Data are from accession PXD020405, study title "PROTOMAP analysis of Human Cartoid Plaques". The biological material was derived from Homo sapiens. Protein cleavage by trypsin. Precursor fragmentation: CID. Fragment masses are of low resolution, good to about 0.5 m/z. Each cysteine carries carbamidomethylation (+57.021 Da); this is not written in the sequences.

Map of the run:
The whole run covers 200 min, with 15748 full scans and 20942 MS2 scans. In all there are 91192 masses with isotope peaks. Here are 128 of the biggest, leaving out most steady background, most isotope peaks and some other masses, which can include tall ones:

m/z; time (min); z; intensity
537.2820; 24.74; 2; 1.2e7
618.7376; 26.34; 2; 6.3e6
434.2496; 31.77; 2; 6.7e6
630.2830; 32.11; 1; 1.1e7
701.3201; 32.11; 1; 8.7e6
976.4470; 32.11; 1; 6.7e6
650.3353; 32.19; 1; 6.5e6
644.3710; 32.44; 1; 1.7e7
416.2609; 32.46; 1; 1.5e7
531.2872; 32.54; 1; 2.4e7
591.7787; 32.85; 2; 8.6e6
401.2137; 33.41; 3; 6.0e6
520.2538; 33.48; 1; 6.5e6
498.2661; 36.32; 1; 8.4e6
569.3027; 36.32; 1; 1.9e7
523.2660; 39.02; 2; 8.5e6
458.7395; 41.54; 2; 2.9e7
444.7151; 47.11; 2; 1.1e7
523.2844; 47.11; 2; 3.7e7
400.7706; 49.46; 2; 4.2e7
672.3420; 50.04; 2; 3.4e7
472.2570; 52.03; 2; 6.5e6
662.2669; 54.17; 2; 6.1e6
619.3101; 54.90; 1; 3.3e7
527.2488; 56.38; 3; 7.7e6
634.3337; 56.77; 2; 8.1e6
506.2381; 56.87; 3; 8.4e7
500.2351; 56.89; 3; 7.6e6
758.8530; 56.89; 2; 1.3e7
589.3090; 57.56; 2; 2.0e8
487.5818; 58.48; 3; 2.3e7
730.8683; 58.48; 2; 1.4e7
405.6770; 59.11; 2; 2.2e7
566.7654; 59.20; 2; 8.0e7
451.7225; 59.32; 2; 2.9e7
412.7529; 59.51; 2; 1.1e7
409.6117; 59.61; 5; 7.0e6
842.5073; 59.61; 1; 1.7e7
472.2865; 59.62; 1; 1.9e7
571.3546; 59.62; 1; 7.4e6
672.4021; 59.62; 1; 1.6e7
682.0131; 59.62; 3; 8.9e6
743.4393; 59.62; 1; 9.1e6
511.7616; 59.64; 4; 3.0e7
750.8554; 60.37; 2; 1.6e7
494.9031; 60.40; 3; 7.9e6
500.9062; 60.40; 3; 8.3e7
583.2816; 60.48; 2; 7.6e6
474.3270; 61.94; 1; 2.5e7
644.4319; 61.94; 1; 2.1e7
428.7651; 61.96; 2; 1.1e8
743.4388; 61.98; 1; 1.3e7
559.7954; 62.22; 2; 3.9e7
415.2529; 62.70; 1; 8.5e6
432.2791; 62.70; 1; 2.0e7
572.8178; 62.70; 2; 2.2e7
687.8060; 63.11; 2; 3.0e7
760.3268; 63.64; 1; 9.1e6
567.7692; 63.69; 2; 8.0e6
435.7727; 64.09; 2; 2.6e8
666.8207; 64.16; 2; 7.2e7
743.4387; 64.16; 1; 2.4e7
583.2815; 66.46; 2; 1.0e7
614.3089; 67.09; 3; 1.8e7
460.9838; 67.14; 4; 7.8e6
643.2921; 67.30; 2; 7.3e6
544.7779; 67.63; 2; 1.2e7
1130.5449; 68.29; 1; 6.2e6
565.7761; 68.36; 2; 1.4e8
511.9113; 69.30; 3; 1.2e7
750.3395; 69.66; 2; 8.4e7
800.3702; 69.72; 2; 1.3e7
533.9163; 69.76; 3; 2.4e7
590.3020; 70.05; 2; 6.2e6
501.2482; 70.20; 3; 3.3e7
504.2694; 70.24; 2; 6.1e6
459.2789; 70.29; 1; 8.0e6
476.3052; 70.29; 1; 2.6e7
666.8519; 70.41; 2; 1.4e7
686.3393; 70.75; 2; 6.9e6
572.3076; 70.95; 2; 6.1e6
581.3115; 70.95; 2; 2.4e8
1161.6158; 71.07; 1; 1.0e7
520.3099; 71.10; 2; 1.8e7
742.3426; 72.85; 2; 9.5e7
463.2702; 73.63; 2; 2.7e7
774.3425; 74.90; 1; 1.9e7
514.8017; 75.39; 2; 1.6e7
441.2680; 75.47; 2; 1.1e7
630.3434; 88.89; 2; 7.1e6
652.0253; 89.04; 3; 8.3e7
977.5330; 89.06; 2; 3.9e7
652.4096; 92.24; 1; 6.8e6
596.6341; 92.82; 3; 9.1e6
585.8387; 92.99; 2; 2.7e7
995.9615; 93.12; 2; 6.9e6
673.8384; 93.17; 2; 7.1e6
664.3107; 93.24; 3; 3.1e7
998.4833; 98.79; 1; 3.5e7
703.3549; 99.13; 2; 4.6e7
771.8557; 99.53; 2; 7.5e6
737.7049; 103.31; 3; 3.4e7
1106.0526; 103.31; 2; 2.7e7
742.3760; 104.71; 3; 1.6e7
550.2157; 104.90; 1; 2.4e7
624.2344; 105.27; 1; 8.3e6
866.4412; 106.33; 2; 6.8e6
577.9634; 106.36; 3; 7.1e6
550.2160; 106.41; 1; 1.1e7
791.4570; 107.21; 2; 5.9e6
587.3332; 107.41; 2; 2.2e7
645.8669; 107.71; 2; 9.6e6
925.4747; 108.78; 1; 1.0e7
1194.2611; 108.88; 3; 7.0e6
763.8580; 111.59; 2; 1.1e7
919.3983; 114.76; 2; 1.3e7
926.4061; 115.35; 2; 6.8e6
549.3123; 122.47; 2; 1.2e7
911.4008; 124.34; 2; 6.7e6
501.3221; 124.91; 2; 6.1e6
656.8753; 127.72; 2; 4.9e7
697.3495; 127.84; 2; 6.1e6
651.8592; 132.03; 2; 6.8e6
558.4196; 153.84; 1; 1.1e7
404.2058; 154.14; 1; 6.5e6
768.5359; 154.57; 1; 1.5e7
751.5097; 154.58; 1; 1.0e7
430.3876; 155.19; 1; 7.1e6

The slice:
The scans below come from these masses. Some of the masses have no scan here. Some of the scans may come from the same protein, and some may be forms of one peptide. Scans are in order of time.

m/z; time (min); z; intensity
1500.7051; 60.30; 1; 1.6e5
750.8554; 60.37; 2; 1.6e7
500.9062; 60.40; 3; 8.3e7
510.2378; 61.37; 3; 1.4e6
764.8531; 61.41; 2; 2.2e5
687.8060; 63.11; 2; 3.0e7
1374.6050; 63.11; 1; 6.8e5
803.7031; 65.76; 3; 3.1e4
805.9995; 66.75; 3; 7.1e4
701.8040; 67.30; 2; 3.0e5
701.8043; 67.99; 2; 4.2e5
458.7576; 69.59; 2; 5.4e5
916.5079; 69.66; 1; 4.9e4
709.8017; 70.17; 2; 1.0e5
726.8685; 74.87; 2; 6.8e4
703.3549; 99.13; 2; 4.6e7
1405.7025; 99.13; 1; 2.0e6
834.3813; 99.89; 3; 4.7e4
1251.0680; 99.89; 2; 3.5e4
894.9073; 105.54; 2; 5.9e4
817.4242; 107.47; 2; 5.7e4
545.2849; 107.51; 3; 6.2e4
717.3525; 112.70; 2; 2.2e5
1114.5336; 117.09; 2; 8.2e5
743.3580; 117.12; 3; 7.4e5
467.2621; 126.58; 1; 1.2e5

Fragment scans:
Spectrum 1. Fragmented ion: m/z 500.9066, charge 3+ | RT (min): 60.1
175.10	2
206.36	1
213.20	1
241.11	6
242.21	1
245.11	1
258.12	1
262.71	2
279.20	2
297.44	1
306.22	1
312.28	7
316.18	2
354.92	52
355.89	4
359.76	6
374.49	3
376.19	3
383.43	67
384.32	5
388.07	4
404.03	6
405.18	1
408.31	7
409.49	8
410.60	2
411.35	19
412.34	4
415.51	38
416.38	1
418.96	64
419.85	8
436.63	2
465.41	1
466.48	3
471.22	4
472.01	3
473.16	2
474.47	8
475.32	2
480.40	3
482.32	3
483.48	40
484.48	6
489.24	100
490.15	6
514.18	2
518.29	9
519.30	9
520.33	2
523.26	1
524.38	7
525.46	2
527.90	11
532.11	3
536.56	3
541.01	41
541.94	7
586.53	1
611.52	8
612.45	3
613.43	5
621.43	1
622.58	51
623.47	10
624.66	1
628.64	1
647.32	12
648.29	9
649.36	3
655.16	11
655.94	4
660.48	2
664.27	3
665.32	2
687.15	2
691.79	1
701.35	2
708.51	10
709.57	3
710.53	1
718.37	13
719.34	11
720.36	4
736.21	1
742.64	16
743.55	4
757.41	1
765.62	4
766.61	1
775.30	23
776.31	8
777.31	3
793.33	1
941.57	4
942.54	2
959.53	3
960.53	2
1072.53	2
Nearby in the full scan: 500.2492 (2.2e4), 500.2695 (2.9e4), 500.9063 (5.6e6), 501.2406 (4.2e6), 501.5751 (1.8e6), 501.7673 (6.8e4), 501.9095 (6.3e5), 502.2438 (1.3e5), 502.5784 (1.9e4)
Putative IDs:
- QEYDEAGPSIVHR: 99%
From: Actin, aortic smooth muscle (ACTA2, P62736) (or a close relative)
Assigned peaks: [(489.24, "b9 2+"), (383.43, "y7 2+"), (418.96, "y8 2+"), (354.92, "y6 2+"), (622.58, "y11 2+"), (541.01, "y10 2+"), (483.48, "y9 2+"), (415.51, "y11 3+"), (775.30, "b7-H2O"), (411.35, "y3"), (718.37, "b6-H2O"), (647.32, "b5-H2O"), (655.16, "b12-H2O 2+"), (708.51, "y6"), (518.29, "b4-H2O"), (474.47, "y9-H2O 2+"), (611.52, "y5"), (776.31, "b7-H2O isotope"), (312.28, "y2"), (524.38, "y4"), (412.34, "y3 isotope"), (765.62, "y7"), (709.57, "y6 isotope"), (612.45, "y5 isotope"), (525.46, "y4 isotope"), (766.61, "y7 isotope")]

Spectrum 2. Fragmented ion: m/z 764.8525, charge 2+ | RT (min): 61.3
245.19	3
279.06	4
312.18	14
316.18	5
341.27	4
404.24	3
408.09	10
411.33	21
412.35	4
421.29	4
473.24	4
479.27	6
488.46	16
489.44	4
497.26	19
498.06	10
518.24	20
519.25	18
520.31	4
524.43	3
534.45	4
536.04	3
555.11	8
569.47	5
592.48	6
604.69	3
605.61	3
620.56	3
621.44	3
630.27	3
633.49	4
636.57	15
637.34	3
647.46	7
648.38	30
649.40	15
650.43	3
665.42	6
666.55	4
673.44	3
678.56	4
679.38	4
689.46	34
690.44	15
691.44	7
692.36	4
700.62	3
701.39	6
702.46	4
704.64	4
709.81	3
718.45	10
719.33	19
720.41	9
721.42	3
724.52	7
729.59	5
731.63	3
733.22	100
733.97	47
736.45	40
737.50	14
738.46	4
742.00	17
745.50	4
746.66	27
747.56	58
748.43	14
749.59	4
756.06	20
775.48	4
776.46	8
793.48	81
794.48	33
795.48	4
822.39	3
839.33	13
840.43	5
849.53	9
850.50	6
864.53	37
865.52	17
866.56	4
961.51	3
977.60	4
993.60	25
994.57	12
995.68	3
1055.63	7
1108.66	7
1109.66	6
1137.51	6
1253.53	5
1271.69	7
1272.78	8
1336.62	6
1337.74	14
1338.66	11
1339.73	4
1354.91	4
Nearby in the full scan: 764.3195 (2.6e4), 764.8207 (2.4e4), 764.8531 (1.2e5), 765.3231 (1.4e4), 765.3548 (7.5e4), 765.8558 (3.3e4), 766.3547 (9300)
Relative to scan 1, this peptide measures about 27.99 Da heavier. The peaks in common include scan 1's y2, y3 and y4. Moved by the same mass, divided by the ion's charge: that scan's y6 to 736.45, y7 to 793.48, y9 2+ to 497.26, y11 2+ to 636.57.
Putative IDs:
- QEYDEAGPS(fo)IVHR: 85%
- none of these: 15%
From: Actin, aortic smooth muscle (ACTA2, P62736) (or a close relative)
Assigned peaks: [(793.48, "y7"), (736.45, "y6"), (864.53, "y8"), (794.48, "y7 isotope"), (648.38, "b5-NH3"), (993.60, "y9"), (411.33, "y3"), (756.06, "precursor-H2O 2+"), (518.24, "b4-H2O"), (719.33, "b6-NH3"), (497.26, "y9 2+"), (865.52, "y8 isotope"), (488.46, "y9-H2O 2+"), (636.57, "y11 2+"), (649.40, "b5-NH3 isotope"), (737.50, "y6 isotope"), (312.18, "y2"), (994.57, "y9 isotope"), (718.45, "y6-H2O or b6-H2O"), (720.41, "b6-NH3 isotope"), (776.46, "y7-NH3"), (1108.66, "y10"), (1271.69, "y11"), (665.42, "b5"), (1109.66, "y10 isotope"), (1336.62, "b12-H2O"), (412.35, "y3 isotope"), (421.29, "b3"), (404.24, "b3-NH3"), (524.43, "y4"), (621.44, "y5-H2O")]

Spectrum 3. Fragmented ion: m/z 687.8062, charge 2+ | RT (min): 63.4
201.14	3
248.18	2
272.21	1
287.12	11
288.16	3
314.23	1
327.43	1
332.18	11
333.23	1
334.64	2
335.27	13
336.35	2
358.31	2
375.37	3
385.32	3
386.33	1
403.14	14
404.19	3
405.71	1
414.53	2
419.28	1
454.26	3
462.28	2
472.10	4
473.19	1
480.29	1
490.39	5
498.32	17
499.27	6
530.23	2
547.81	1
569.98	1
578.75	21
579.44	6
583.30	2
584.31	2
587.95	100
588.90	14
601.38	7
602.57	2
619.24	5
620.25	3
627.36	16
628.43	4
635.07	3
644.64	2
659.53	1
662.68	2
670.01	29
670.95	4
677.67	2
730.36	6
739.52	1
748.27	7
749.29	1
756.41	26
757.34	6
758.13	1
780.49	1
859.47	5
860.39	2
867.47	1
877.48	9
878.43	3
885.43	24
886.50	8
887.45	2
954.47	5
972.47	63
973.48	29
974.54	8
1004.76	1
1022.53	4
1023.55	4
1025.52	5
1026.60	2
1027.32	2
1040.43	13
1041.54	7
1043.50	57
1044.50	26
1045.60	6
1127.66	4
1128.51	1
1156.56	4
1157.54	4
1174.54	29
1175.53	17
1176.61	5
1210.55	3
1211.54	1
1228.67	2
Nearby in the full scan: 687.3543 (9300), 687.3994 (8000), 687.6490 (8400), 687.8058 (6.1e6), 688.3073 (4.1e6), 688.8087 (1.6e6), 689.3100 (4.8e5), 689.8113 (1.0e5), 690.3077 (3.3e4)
Putative IDs:
- SLMASEEEYSTK: 99%
From: Isoform 2 of Tropomyosin beta chain (TPM2, P07951-2) (or a close relative)
Assigned peaks: [(587.95, "y10 2+"), (972.47, "y8"), (1043.50, "y9"), (1174.54, "y10"), (973.48, "y8 isotope"), (756.41, "y6"), (1044.50, "y9 isotope"), (885.43, "y7"), (578.75, "y10-H2O 2+"), (1175.53, "y10 isotope"), (498.32, "y4"), (627.36, "y5"), (403.14, "b4"), (1040.43, "b9"), (335.27, "y3"), (332.18, "b3"), (877.48, "b8"), (886.50, "y7 isotope"), (748.27, "b7"), (1041.54, "b9 isotope"), (601.38, "b6-H2O"), (730.36, "b7-H2O"), (757.34, "y6 isotope"), (499.27, "y4 isotope"), (1025.52, "y9-H2O"), (859.47, "b8-H2O"), (954.47, "y8-H2O"), (490.39, "b5"), (619.24, "b6"), (1022.53, "b9-H2O"), (1156.56, "y10-H2O"), (628.43, "y5 isotope"), (878.43, "b8 isotope"), (375.37, "a4"), (1210.55, "b11-H2O"), (385.32, "b4-H2O"), (201.14, "b2"), (404.19, "b4 isotope"), (1228.67, "b11"), (860.39, "b8-H2O isotope"), (248.18, "y2"), (1026.60, "y9-H2O isotope"), (602.57, "b6-H2O isotope"), (1211.54, "b11-H2O isotope"), (749.29, "b7 isotope")]

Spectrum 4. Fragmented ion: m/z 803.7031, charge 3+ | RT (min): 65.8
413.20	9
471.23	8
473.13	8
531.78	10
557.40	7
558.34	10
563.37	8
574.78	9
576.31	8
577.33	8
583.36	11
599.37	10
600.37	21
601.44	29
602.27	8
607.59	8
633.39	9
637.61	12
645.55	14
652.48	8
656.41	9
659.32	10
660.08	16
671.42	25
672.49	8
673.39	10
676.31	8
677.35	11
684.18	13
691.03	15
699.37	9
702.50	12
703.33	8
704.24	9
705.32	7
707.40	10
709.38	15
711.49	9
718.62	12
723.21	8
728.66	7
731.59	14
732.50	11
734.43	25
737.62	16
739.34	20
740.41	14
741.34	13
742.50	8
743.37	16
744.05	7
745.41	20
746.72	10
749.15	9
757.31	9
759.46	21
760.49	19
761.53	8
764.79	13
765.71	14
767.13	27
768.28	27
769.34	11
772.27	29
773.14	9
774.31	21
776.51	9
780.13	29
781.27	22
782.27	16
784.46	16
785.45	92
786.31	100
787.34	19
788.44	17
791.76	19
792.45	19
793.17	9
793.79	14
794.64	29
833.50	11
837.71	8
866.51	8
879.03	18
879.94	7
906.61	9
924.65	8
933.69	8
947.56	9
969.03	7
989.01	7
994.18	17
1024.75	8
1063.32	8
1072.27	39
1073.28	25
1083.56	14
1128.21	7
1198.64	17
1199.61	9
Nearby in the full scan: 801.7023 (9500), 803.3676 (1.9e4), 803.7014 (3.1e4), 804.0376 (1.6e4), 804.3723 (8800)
Putative IDs:
- ENFVM(ox)ESLPSVPSTEGNSQQGR: 45%
- none of these: 55%
From: InaD-like protein (PATJ, Q8NI35), if the peptide is right
Assigned peaks: [(1083.56, "y20 2+"), (471.23, "y4-NH3"), (557.40, "y5-H2O")]

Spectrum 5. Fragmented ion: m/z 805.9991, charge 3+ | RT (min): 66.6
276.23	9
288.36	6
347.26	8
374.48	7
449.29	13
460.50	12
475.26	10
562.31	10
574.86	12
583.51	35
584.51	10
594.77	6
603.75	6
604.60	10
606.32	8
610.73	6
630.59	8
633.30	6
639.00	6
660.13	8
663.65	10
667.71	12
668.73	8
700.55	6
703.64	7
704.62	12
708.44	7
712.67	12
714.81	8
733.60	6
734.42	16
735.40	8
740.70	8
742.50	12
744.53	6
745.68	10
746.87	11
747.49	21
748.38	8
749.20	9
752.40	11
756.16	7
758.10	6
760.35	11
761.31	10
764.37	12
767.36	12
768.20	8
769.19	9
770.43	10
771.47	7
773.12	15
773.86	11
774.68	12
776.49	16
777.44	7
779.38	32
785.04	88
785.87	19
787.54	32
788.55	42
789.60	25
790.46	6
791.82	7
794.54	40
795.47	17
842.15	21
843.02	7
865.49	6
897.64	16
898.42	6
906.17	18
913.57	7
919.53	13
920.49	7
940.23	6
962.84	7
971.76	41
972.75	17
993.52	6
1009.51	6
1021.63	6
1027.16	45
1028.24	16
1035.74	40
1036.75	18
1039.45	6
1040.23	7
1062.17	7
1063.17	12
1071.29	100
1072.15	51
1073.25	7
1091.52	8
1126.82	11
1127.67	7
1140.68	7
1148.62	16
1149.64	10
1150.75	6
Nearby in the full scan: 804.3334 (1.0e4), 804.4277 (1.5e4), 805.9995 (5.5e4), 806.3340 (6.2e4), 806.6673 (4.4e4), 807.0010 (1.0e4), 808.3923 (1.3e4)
Putative IDs:
- M(ox)QAQMQMQM(ox)QGGDGDGGALGHHV: 85%
- M(ox)QAQMQM(ox)QMQGGDGDGGALGHHV: 15%
From: Septin-2 (SEPTIN2, Q15019)
Assigned peaks (best match): [(1071.29, "y21 2+"), (971.76, "y19 2+"), (1035.74, "y20 2+"), (842.15, "y17 2+"), (747.49, "y8"), (906.17, "y18 2+"), (734.42, "b6"), (1148.62, "y13"), (776.49, "y16 2+"), (449.29, "y4"), (919.53, "y10"), (460.50, "y10 2+"), (574.86, "y13 2+"), (712.67, "y15 2+"), (767.36, "b22 3+ or y16-H2O 2+"), (1149.64, "y13 isotope"), (562.31, "y5"), (475.26, "b4"), (663.65, "b11 2+"), (604.60, "y18 3+"), (276.23, "b2"), (347.26, "b3"), (748.38, "y8 isotope"), (606.32, "b5"), (1091.52, "y12"), (735.40, "b6 isotope"), (1140.68, "b9"), (920.49, "y10 isotope"), (865.49, "b7"), (639.00, "y14 2+"), (633.30, "y6"), (993.52, "b8")]

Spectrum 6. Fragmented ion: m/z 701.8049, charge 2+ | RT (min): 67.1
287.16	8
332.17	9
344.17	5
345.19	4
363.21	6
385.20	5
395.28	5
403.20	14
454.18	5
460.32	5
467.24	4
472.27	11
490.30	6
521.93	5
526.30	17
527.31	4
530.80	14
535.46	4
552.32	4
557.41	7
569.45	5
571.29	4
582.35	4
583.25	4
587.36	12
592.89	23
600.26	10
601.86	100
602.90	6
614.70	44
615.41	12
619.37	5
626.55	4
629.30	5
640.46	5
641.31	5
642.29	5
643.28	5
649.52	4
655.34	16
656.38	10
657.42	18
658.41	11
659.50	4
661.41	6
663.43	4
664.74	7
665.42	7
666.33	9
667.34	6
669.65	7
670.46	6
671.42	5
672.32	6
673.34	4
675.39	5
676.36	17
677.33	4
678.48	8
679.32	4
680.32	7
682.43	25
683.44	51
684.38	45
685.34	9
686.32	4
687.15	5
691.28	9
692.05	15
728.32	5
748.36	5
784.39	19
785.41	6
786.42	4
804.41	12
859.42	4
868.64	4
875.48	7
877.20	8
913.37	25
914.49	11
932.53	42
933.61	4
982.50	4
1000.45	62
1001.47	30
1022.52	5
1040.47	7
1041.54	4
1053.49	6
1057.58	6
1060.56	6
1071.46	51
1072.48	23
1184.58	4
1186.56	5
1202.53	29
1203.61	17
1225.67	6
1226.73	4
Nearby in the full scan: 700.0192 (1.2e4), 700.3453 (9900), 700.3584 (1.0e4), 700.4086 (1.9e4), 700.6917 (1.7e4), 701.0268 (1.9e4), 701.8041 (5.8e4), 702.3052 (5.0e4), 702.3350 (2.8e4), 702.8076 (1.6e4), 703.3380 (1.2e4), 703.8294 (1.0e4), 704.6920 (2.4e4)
Against scan 3, this peptide measures about 28.00 Da heavier. Shared peaks include that scan's b3, b4, b5, b6, b7 and b9. Shifted by that mass: that scan's y3 to 363.21, y4 to 526.30, y5 to 655.34, y6 to 784.39, y7 to 913.37.
Putative IDs:
- SLMASEEEYS(fo)TK: 55%
- SLMASEEEYST(fo)K: 35%
From: Isoform 2 of Tropomyosin beta chain (TPM2, P07951-2) (or a close relative)
Assigned peaks (best match): [(601.86, "y10 2+"), (1000.45, "y8"), (1071.46, "y9"), (1001.47, "y8 isotope"), (1202.53, "y10"), (913.37, "y7"), (1072.48, "y9 isotope"), (592.89, "y10-H2O 2+"), (784.39, "y6"), (526.30, "y4"), (1203.61, "y10 isotope"), (655.34, "y5"), (403.20, "b4"), (914.49, "y7 isotope"), (472.27, "b5-H2O"), (332.17, "b3"), (1040.47, "b9"), (785.41, "y6 isotope"), (363.21, "y3"), (490.30, "b5"), (1053.49, "y9-H2O"), (1022.52, "b9-H2O"), (619.37, "b6"), (385.20, "b4-H2O"), (748.36, "b7"), (527.31, "y4 isotope"), (1184.58, "y10-H2O"), (1041.54, "b9 isotope"), (982.50, "y8-H2O"), (859.42, "b8-H2O")]

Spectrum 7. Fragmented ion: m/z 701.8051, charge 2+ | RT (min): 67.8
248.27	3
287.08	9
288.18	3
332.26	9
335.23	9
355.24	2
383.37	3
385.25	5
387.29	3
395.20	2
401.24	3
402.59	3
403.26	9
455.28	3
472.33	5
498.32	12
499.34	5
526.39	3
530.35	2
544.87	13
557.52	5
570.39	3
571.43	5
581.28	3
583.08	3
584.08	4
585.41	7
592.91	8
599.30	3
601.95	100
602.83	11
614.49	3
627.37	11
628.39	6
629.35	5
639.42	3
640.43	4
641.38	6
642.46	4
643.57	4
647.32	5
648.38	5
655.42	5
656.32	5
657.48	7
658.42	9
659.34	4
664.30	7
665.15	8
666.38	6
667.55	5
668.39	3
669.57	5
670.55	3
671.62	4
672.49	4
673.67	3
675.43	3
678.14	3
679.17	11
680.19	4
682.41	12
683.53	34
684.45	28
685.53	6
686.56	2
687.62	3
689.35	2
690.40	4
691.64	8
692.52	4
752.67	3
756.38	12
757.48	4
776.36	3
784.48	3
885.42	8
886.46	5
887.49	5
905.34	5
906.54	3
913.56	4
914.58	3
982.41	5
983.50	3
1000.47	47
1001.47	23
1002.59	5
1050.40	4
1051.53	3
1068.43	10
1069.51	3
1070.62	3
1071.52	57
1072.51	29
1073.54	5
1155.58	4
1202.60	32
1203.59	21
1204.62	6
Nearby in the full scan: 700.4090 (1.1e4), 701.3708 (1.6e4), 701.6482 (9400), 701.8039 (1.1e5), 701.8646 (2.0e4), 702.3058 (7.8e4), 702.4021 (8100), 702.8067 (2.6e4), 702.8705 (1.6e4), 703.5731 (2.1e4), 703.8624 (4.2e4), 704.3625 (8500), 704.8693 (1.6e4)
Relative to scan 3, this peptide measures about 28.00 Da heavier. The peaks in common include scan 3's b3, b4, y2, y3, y4, y5, y6 and y7. Moved by the same mass: that scan's b6 to 647.32, b7 to 776.36, b8 to 905.34, b9 to 1068.43, y8 to 1000.47.
Putative IDs:
- SLMAS(fo)EEEYSTK: 90%
From: Isoform 2 of Tropomyosin beta chain (TPM2, P07951-2) (or a close relative)
Assigned peaks: [(601.95, "y10 2+"), (1071.52, "y9"), (1000.47, "y8"), (1202.60, "y10"), (1072.51, "y9 isotope"), (1001.47, "y8 isotope"), (1203.59, "y10 isotope"), (498.32, "y4"), (756.38, "y6"), (627.37, "y5"), (1068.43, "b9"), (332.26, "b3"), (403.26, "b4"), (658.42, "y11 2+"), (335.23, "y3"), (885.42, "y7"), (628.39, "y5 isotope"), (905.34, "b8"), (982.41, "y8-H2O"), (499.34, "y4 isotope"), (887.49, "b8-H2O"), (647.32, "b6"), (385.25, "b4-H2O"), (886.46, "y7 isotope"), (1050.40, "b9-H2O"), (757.48, "y6 isotope"), (1155.58, "b10"), (1069.51, "b9 isotope"), (776.36, "b7"), (248.27, "y2"), (1051.53, "b9-H2O isotope")]

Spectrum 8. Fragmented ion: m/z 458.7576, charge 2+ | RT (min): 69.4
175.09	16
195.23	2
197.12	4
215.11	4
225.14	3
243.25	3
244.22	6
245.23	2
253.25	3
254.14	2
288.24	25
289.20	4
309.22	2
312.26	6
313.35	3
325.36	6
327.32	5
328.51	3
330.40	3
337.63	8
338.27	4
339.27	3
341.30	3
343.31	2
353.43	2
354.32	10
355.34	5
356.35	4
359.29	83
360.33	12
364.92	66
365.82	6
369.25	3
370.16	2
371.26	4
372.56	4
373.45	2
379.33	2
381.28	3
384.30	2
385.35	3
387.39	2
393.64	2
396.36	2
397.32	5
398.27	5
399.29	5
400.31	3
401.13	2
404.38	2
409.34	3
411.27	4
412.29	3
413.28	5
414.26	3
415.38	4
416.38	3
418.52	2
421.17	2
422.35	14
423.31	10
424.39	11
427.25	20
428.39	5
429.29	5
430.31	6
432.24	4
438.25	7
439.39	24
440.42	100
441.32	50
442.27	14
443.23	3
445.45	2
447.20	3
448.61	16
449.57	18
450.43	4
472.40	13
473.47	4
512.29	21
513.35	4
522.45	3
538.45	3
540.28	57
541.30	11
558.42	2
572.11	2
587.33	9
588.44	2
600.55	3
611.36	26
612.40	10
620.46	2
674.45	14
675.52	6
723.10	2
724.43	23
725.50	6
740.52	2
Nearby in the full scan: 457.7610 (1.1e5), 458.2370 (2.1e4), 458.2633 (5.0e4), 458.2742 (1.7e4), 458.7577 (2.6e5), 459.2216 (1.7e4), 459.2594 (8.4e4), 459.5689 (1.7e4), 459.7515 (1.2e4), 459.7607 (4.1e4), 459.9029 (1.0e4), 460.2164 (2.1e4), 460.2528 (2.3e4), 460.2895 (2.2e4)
Putative IDs:
- ELSDIALR: 95%
From: Fructose-bisphosphate aldolase C (ALDOC, P09972)
Assigned peaks: [(359.29, "y3"), (540.28, "b5-H2O"), (611.36, "b6-H2O"), (288.24, "y2"), (724.43, "b7-H2O"), (427.25, "b4-H2O"), (175.09, "y1"), (674.45, "y6"), (472.40, "y4"), (360.33, "y3 isotope"), (541.30, "b5-H2O isotope"), (612.40, "b6-H2O isotope"), (587.33, "y5"), (337.63, "y6 2+"), (725.50, "b7-H2O isotope"), (312.26, "b3-H2O"), (675.52, "y6 isotope"), (428.39, "b4-H2O isotope"), (473.47, "y4 isotope"), (225.14, "b2-H2O"), (243.25, "b2"), (341.30, "y3-H2O"), (588.44, "y5 isotope")]

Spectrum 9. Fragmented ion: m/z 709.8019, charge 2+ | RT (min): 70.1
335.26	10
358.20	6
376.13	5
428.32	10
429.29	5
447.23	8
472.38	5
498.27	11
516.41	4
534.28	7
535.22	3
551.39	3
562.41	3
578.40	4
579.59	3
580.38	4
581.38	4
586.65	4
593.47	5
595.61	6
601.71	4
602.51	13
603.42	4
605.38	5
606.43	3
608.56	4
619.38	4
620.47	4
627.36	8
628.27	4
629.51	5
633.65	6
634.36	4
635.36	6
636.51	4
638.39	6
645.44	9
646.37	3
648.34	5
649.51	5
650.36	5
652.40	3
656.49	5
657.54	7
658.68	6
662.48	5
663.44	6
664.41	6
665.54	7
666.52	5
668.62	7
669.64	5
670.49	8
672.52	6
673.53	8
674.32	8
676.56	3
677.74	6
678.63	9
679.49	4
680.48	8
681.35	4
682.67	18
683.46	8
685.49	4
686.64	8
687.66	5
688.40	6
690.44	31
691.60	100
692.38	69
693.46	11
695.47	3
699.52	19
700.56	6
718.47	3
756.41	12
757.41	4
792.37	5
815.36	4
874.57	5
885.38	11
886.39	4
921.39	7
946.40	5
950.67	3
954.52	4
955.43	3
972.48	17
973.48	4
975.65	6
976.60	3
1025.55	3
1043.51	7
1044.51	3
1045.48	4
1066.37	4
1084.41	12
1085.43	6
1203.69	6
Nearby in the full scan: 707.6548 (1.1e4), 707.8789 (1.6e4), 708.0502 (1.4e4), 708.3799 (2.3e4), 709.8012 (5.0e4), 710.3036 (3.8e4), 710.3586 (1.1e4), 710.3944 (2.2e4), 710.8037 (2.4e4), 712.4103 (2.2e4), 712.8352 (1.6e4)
Compared with scan 7, the neutral mass is about 15.99 Da heavier. Recurring here: scan 7's y3, y4, y5, y6 and y7. Moved by the same mass: scan 7's b7 to 792.37, b8 to 921.39, b9 to 1084.41.
Putative IDs:
- (fo)-SLM(ox)ASEEEYSTK: 60%
- S(fo)LM(ox)ASEEEYSTK: 30%
From: Isoform 2 of Tropomyosin beta chain (TPM2, P07951-2) (or a close relative)
Assigned peaks (best match): [(972.48, "y8"), (756.41, "y6"), (1084.41, "b9"), (498.27, "y4"), (885.38, "y7"), (335.26, "y3"), (645.44, "b6-H2O"), (627.36, "y5"), (447.23, "b4"), (921.39, "b8"), (1043.51, "y9"), (534.28, "b5"), (358.20, "b3-H2O"), (1085.43, "b9 isotope"), (792.37, "b7"), (376.13, "b3"), (973.48, "y8 isotope"), (886.39, "y7 isotope"), (757.41, "y6 isotope"), (1044.51, "y9 isotope"), (646.37, "b6-H2O isotope")]

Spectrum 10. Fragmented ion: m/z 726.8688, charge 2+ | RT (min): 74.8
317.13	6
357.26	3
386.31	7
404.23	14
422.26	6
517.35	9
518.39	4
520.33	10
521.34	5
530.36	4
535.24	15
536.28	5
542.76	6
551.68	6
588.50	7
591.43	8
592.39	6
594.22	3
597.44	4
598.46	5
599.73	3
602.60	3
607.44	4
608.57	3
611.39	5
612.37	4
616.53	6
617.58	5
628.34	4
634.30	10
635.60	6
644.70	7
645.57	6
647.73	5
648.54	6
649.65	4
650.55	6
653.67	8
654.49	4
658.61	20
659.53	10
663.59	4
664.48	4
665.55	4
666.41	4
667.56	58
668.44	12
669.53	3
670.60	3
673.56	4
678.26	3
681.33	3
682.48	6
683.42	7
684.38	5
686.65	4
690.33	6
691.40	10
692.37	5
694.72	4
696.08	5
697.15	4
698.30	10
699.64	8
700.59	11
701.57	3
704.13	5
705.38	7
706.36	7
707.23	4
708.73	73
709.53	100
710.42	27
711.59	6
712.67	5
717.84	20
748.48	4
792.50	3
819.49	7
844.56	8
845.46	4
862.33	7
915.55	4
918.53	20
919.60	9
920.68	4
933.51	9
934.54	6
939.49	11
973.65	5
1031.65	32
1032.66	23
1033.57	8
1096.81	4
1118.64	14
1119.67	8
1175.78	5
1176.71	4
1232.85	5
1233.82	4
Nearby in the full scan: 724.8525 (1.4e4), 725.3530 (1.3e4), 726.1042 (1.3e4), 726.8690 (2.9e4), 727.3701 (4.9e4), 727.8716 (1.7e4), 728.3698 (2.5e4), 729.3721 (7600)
Putative IDs:
- KDLYANNVLSGGTT: 99%
From: Actin, aortic smooth muscle (ACTA2, P62736) (or a close relative)
Assigned peaks: [(667.56, "b13 2+"), (1031.65, "b9"), (1032.66, "b9 isotope"), (918.53, "b8"), (717.84, "precursor-H2O 2+"), (535.24, "y6"), (404.23, "y5-H2O"), (1118.64, "b10"), (520.33, "b4"), (634.30, "y7"), (933.51, "y10"), (919.60, "b8 isotope"), (517.35, "y6-H2O"), (1119.67, "b10 isotope"), (591.43, "b5"), (844.56, "y9-H2O"), (819.49, "b7"), (705.38, "b6"), (934.54, "y10 isotope"), (422.26, "y5"), (521.34, "b4 isotope"), (1175.78, "b11"), (536.28, "y6 isotope"), (1176.71, "b11 isotope"), (915.55, "y10-H2O"), (748.48, "y8"), (518.39, "y6-H2O isotope"), (357.26, "b3")]

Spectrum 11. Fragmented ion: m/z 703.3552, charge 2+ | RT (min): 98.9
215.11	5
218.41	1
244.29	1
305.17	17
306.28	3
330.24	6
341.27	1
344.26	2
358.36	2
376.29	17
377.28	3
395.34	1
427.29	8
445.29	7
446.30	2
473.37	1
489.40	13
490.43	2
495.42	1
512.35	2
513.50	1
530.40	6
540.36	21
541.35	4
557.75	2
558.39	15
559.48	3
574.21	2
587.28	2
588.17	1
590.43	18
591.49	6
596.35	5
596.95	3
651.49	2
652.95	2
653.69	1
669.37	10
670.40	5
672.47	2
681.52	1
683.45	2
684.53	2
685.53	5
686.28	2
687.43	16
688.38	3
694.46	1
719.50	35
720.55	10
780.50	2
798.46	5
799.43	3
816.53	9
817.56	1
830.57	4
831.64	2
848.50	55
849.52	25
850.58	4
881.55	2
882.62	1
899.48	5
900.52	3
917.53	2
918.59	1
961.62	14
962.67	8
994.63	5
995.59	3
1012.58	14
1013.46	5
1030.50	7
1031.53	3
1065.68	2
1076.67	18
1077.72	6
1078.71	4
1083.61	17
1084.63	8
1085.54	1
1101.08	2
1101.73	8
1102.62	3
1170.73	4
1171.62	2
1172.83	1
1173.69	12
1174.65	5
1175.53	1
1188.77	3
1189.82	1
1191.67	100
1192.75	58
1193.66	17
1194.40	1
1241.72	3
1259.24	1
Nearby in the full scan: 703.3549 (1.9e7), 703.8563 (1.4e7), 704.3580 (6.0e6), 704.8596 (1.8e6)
Putative IDs:
- TIDDLEETLASAK: 99%
From: Isoform 2 of Tropomyosin beta chain (TPM2, P07951-2) (or a close relative)
Assigned peaks: [(1191.67, "y11"), (1192.75, "y11 isotope"), (848.50, "y8"), (719.50, "y7"), (849.52, "y8 isotope"), (540.36, "b5-H2O"), (590.43, "y6"), (1076.67, "y10"), (376.29, "y4"), (305.17, "y3"), (1083.61, "b10-H2O"), (687.43, "b6"), (558.39, "b5"), (961.62, "y9"), (1012.58, "b9-H2O"), (489.40, "y5"), (1173.69, "y11-H2O"), (669.37, "b6-H2O"), (720.55, "y7 isotope"), (816.53, "b7"), (1084.63, "b10-H2O isotope"), (1101.73, "b10"), (427.29, "b4-H2O"), (962.67, "y9 isotope"), (445.29, "b4"), (1030.50, "b9"), (530.40, "a5"), (1077.72, "y10 isotope"), (591.49, "y6 isotope"), (330.24, "b3"), (215.11, "b2"), (798.46, "b7-H2O"), (596.35, "y11 2+"), (899.48, "b8-H2O"), (670.40, "b6-H2O isotope"), (1013.46, "b9-H2O isotope"), (830.57, "y8-H2O"), (1170.73, "b11-H2O"), (1241.72, "b12-H2O"), (900.52, "b8-H2O isotope"), (1188.77, "b11"), (688.38, "b6 isotope"), (1102.62, "b10 isotope"), (377.28, "y4 isotope"), (799.43, "b7-H2O isotope"), (559.48, "b5 isotope"), (1031.53, "b9 isotope"), (490.43, "y5 isotope"), (917.53, "b8"), (831.64, "y8-H2O isotope"), (358.36, "y4-H2O"), (446.30, "b4 isotope"), (1171.62, "b11-H2O isotope"), (817.56, "b7 isotope"), (918.59, "b8 isotope"), (1189.82, "b11 isotope")]

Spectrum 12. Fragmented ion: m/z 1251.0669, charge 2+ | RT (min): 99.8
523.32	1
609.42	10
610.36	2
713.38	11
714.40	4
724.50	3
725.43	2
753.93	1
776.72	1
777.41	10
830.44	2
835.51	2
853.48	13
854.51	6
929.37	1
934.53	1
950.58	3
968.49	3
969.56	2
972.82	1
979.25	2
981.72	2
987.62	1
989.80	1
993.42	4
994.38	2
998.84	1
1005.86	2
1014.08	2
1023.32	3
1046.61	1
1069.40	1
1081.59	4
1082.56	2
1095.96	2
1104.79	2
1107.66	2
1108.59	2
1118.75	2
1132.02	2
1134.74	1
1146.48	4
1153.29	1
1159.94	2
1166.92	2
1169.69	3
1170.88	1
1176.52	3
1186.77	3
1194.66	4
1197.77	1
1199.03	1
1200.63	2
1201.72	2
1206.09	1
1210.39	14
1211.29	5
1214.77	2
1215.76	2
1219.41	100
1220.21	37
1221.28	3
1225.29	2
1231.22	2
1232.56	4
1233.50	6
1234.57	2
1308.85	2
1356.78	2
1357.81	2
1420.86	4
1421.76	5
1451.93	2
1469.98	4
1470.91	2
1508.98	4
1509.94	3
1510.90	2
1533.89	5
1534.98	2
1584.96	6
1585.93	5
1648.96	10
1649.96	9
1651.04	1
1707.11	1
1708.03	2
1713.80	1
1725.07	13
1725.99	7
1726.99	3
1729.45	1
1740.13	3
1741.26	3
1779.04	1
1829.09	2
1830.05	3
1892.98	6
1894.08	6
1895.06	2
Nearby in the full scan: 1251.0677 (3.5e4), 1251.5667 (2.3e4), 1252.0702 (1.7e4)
Putative IDs:
- SSRPSM(ox)DSEGGSLLLDEDSEVFK: 99%
From: PDZ and LIM domain protein 2 (PDLIM2, Q96JY6)
Assigned peaks: [(853.48, "y7"), (1725.07, "y16"), (609.42, "y5"), (1648.96, "b16"), (777.41, "b7"), (1649.96, "b16 isotope"), (1725.99, "y16 isotope"), (854.51, "y7 isotope"), (1894.08, "b18 isotope"), (1892.98, "b18"), (1533.89, "b15"), (993.42, "b9"), (1081.59, "y9"), (1420.86, "b14"), (1508.98, "y14"), (1509.94, "y14 isotope"), (724.50, "y6"), (968.49, "y8"), (950.58, "y8-H2O"), (1176.52, "b12-H2O"), (994.38, "b9 isotope"), (969.56, "y8 isotope"), (1534.98, "b15 isotope"), (610.36, "y5 isotope"), (1107.66, "b11"), (1082.56, "y9 isotope"), (1108.59, "b11 isotope"), (725.43, "y6 isotope")]

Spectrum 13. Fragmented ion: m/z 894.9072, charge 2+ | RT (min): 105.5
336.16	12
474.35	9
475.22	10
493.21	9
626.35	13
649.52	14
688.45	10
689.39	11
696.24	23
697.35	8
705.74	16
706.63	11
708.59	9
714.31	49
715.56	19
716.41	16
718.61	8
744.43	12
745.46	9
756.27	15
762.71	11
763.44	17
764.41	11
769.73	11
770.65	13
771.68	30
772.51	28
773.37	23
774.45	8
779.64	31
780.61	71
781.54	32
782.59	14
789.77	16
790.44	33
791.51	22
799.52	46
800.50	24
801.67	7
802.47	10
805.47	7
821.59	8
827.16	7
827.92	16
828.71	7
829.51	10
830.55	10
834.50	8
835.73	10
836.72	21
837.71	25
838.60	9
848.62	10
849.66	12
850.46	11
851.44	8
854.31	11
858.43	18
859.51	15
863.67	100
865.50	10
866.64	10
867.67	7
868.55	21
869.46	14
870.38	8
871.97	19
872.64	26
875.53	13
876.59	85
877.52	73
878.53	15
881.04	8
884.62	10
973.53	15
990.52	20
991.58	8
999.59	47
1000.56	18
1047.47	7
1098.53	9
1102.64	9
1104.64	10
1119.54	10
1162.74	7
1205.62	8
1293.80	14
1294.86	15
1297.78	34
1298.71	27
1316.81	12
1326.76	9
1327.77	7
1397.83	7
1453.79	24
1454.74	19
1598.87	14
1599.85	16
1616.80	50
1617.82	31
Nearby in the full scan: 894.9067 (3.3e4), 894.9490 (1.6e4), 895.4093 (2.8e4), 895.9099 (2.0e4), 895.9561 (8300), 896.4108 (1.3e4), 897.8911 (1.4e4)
Putative IDs:
- DLYANNVLSGGTTM(ox)YPG: 98%
From: Actin, aortic smooth muscle (ACTA2, P62736) (or a close relative)
Assigned peaks: [(1616.80, "b15"), (999.59, "y10"), (799.52, "y8"), (790.44, "b7"), (1617.82, "b15 isotope"), (800.50, "y8 isotope"), (1453.79, "b14"), (990.52, "b9"), (1454.74, "b14 isotope"), (1000.56, "y10 isotope"), (1599.85, "b15-NH3"), (973.53, "b9-NH3"), (1598.87, "b15-H2O"), (875.53, "a8"), (336.16, "y3"), (1104.64, "b11"), (1326.76, "y13"), (1098.53, "y11"), (1205.62, "b12"), (991.58, "b9 isotope"), (1047.47, "b10"), (1397.83, "y14"), (1327.77, "y13 isotope")]

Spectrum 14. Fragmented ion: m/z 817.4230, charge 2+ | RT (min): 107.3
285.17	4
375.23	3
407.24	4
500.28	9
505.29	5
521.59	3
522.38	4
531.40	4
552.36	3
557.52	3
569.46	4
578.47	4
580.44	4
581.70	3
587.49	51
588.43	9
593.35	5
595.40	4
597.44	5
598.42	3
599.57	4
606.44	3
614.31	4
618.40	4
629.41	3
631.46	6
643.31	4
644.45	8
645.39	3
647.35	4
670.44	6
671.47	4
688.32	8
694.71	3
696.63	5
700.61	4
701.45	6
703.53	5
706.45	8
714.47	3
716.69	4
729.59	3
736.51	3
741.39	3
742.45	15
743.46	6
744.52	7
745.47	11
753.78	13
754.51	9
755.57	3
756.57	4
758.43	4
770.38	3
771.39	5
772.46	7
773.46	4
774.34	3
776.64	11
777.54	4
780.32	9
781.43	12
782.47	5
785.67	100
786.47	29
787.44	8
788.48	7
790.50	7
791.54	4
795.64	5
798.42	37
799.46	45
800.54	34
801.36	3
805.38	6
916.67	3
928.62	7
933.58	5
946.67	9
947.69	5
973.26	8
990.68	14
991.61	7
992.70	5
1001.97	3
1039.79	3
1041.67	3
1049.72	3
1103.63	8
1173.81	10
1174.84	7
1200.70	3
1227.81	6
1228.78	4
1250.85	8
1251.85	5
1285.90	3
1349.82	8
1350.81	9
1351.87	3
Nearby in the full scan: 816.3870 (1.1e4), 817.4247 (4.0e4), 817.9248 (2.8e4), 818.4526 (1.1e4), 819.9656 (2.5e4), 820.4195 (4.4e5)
Putative IDs:
- HM(ox)VFLGGAVLADIM(ox)K: 99%
From: Actin-related protein 2 (ACTR2, P61160)
Assigned peaks: [(990.68, "y10"), (1103.63, "y11"), (1349.82, "y13"), (706.45, "y6"), (644.45, "b5"), (1250.85, "y12"), (928.62, "b9"), (991.61, "y10 isotope"), (701.45, "b6"), (1227.81, "b12"), (593.35, "y5"), (933.58, "y9"), (1251.85, "y12 isotope"), (505.29, "y4-NH3"), (531.40, "b4"), (758.43, "b7"), (285.17, "b2"), (522.38, "y4"), (407.24, "y3"), (1228.78, "b12 isotope"), (645.39, "b5 isotope"), (1041.67, "b10")]

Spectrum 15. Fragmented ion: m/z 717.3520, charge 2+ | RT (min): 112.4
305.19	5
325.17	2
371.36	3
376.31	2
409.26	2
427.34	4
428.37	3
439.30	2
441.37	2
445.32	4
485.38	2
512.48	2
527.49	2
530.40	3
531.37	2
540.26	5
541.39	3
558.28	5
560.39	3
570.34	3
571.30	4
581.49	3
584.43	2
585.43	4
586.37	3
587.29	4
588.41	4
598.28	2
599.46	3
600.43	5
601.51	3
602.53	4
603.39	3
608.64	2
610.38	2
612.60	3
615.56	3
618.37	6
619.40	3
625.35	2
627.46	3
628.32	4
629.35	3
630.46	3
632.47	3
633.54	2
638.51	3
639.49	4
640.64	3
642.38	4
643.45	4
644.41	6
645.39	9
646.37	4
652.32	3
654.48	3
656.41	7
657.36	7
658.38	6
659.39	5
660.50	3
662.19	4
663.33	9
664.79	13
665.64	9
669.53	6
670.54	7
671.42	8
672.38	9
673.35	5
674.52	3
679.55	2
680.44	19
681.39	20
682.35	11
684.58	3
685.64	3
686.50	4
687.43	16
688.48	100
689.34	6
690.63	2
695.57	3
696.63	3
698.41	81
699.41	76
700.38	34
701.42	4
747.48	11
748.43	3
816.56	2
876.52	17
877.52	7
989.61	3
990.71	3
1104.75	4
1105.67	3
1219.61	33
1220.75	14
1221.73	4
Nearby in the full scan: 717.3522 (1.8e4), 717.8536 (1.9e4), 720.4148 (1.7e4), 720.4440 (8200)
Putative IDs:
- TIDDLEET(fo)LASAK: 40%
- none of these: 60%
From: Isoform 2 of Tropomyosin beta chain (TPM2, P07951-2) (or a close relative), if the peptide is right
Assigned peaks: [(1219.61, "y11"), (876.52, "y8"), (687.43, "b6"), (1220.75, "y11 isotope"), (747.48, "y7"), (877.52, "y8 isotope"), (618.37, "y6"), (305.19, "y3"), (540.26, "b5-H2O"), (558.28, "b5"), (600.43, "y6-H2O"), (427.34, "b4-H2O"), (445.32, "b4"), (619.40, "y6 isotope"), (989.61, "y9"), (530.40, "a5"), (748.43, "y7 isotope"), (376.31, "y4")]

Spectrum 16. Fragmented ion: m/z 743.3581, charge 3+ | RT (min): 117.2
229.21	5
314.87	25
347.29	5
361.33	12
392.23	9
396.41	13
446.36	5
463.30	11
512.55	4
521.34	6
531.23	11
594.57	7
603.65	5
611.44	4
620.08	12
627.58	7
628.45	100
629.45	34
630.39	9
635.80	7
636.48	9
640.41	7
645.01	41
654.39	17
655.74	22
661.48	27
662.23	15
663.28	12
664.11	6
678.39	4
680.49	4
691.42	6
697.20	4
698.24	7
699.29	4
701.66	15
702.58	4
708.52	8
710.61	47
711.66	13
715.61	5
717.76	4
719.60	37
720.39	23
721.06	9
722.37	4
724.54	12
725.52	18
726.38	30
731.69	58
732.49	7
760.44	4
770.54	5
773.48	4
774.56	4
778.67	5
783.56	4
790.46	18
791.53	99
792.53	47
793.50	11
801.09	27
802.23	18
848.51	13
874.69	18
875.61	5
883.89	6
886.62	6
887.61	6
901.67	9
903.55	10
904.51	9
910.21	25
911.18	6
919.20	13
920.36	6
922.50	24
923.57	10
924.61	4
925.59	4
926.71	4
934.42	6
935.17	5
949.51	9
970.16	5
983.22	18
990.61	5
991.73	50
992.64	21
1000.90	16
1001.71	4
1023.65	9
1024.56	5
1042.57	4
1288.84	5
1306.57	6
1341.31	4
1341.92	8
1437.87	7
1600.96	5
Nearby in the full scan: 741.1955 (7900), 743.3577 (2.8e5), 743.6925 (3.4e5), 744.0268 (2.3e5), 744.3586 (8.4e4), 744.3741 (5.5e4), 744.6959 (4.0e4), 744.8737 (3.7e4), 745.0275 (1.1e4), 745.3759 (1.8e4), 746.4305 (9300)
Putative IDs:
- DLYANNVLSGGTTMYPGIADR: 99%
From: Actin, aortic smooth muscle (ACTA2, P62736) (or a close relative)
Assigned peaks: [(628.45, "y6"), (791.53, "y7"), (991.73, "y19-H2O 2+"), (792.53, "y7 isotope"), (710.61, "b14-H2O 2+"), (645.01, "b13-H2O 2+"), (719.60, "b14 2+"), (629.45, "y6 isotope"), (801.09, "b15 2+"), (314.87, "y6 2+"), (910.21, "y18-H2O 2+"), (922.50, "y8"), (874.69, "y17-H2O 2+"), (790.46, "b7"), (1000.90, "y19 2+"), (919.20, "y18 2+"), (396.41, "y7 2+"), (620.08, "y12 2+"), (361.33, "y3"), (463.30, "b4"), (531.23, "y5"), (903.55, "b8"), (923.57, "y8 isotope"), (392.23, "b3"), (1023.65, "y9"), (1437.87, "b14"), (691.42, "b6"), (1306.57, "b13"), (990.61, "b9"), (1024.56, "y9 isotope"), (229.21, "b2"), (970.16, "b19 2+"), (1600.96, "b15"), (925.59, "b18-H2O 2+"), (512.55, "y9 2+")]

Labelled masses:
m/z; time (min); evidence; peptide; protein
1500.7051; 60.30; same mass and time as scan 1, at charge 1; QEYDEAGPSIVHR; ACTA2 (or a close relative)
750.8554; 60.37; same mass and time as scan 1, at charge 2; QEYDEAGPSIVHR; ACTA2 (or a close relative)
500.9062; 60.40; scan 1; QEYDEAGPSIVHR; ACTA2 (or a close relative)
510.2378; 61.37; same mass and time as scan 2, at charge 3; QEYDEAGPS(fo)IVHR; ACTA2 (or a close relative)
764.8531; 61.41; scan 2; QEYDEAGPS(fo)IVHR; ACTA2 (or a close relative)
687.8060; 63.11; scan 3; SLMASEEEYSTK; TPM2 (or a close relative)
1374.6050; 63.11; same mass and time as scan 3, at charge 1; SLMASEEEYSTK; TPM2 (or a close relative)
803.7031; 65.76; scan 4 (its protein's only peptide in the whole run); ENFVM(ox)ESLPSVPSTEGNSQQGR (only a guess); PATJ, if the peptide is right (rests on one peptide)
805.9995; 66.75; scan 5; M(ox)QAQMQMQM(ox)QGGDGDGGALGHHV (site uncertain); SEPTIN2
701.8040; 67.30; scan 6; SLMASEEEYS(fo)TK (site uncertain); TPM2 (or a close relative)
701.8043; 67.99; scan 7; SLMAS(fo)EEEYSTK; TPM2 (or a close relative)
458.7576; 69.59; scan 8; ELSDIALR; ALDOC
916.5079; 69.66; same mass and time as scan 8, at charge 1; ELSDIALR; ALDOC
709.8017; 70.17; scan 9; (fo)-SLM(ox)ASEEEYSTK (site uncertain); TPM2 (or a close relative)
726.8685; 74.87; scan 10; KDLYANNVLSGGTT; ACTA2 (or a close relative)
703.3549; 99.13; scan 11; TIDDLEETLASAK; TPM2 (or a close relative)
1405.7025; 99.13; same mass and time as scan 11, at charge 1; TIDDLEETLASAK; TPM2 (or a close relative)
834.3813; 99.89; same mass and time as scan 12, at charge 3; SSRPSM(ox)DSEGGSLLLDEDSEVFK; PDLIM2
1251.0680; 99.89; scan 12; SSRPSM(ox)DSEGGSLLLDEDSEVFK; PDLIM2
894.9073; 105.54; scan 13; DLYANNVLSGGTTM(ox)YPG; ACTA2 (or a close relative)
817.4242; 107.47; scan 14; HM(ox)VFLGGAVLADIM(ox)K; ACTR2
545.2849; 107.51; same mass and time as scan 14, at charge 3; HM(ox)VFLGGAVLADIM(ox)K; ACTR2
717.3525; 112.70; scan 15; TIDDLEET(fo)LASAK (only a guess); TPM2 (or a close relative), if the peptide is right
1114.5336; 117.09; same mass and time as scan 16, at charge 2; DLYANNVLSGGTTMYPGIADR; ACTA2 (or a close relative)
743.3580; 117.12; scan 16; DLYANNVLSGGTTMYPGIADR; ACTA2 (or a close relative)
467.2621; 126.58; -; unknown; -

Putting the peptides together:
- Scans 1, 2, 10, 13 and 16: 4 peptides of Actin, aortic smooth muscle (ACTA2, P62736). These scans cover residues 293-314 and 362-374 of its 377 residues. Each could also come from a close relative.
- Scans 3, 6, 7, 9 and 11: 2 peptides of Isoform 2 of Tropomyosin beta chain (TPM2, P07951-2). These scans cover residues 206-217 and 252-264 of its 284 residues. Each could also come from a close relative. Scan 15 may belong here too.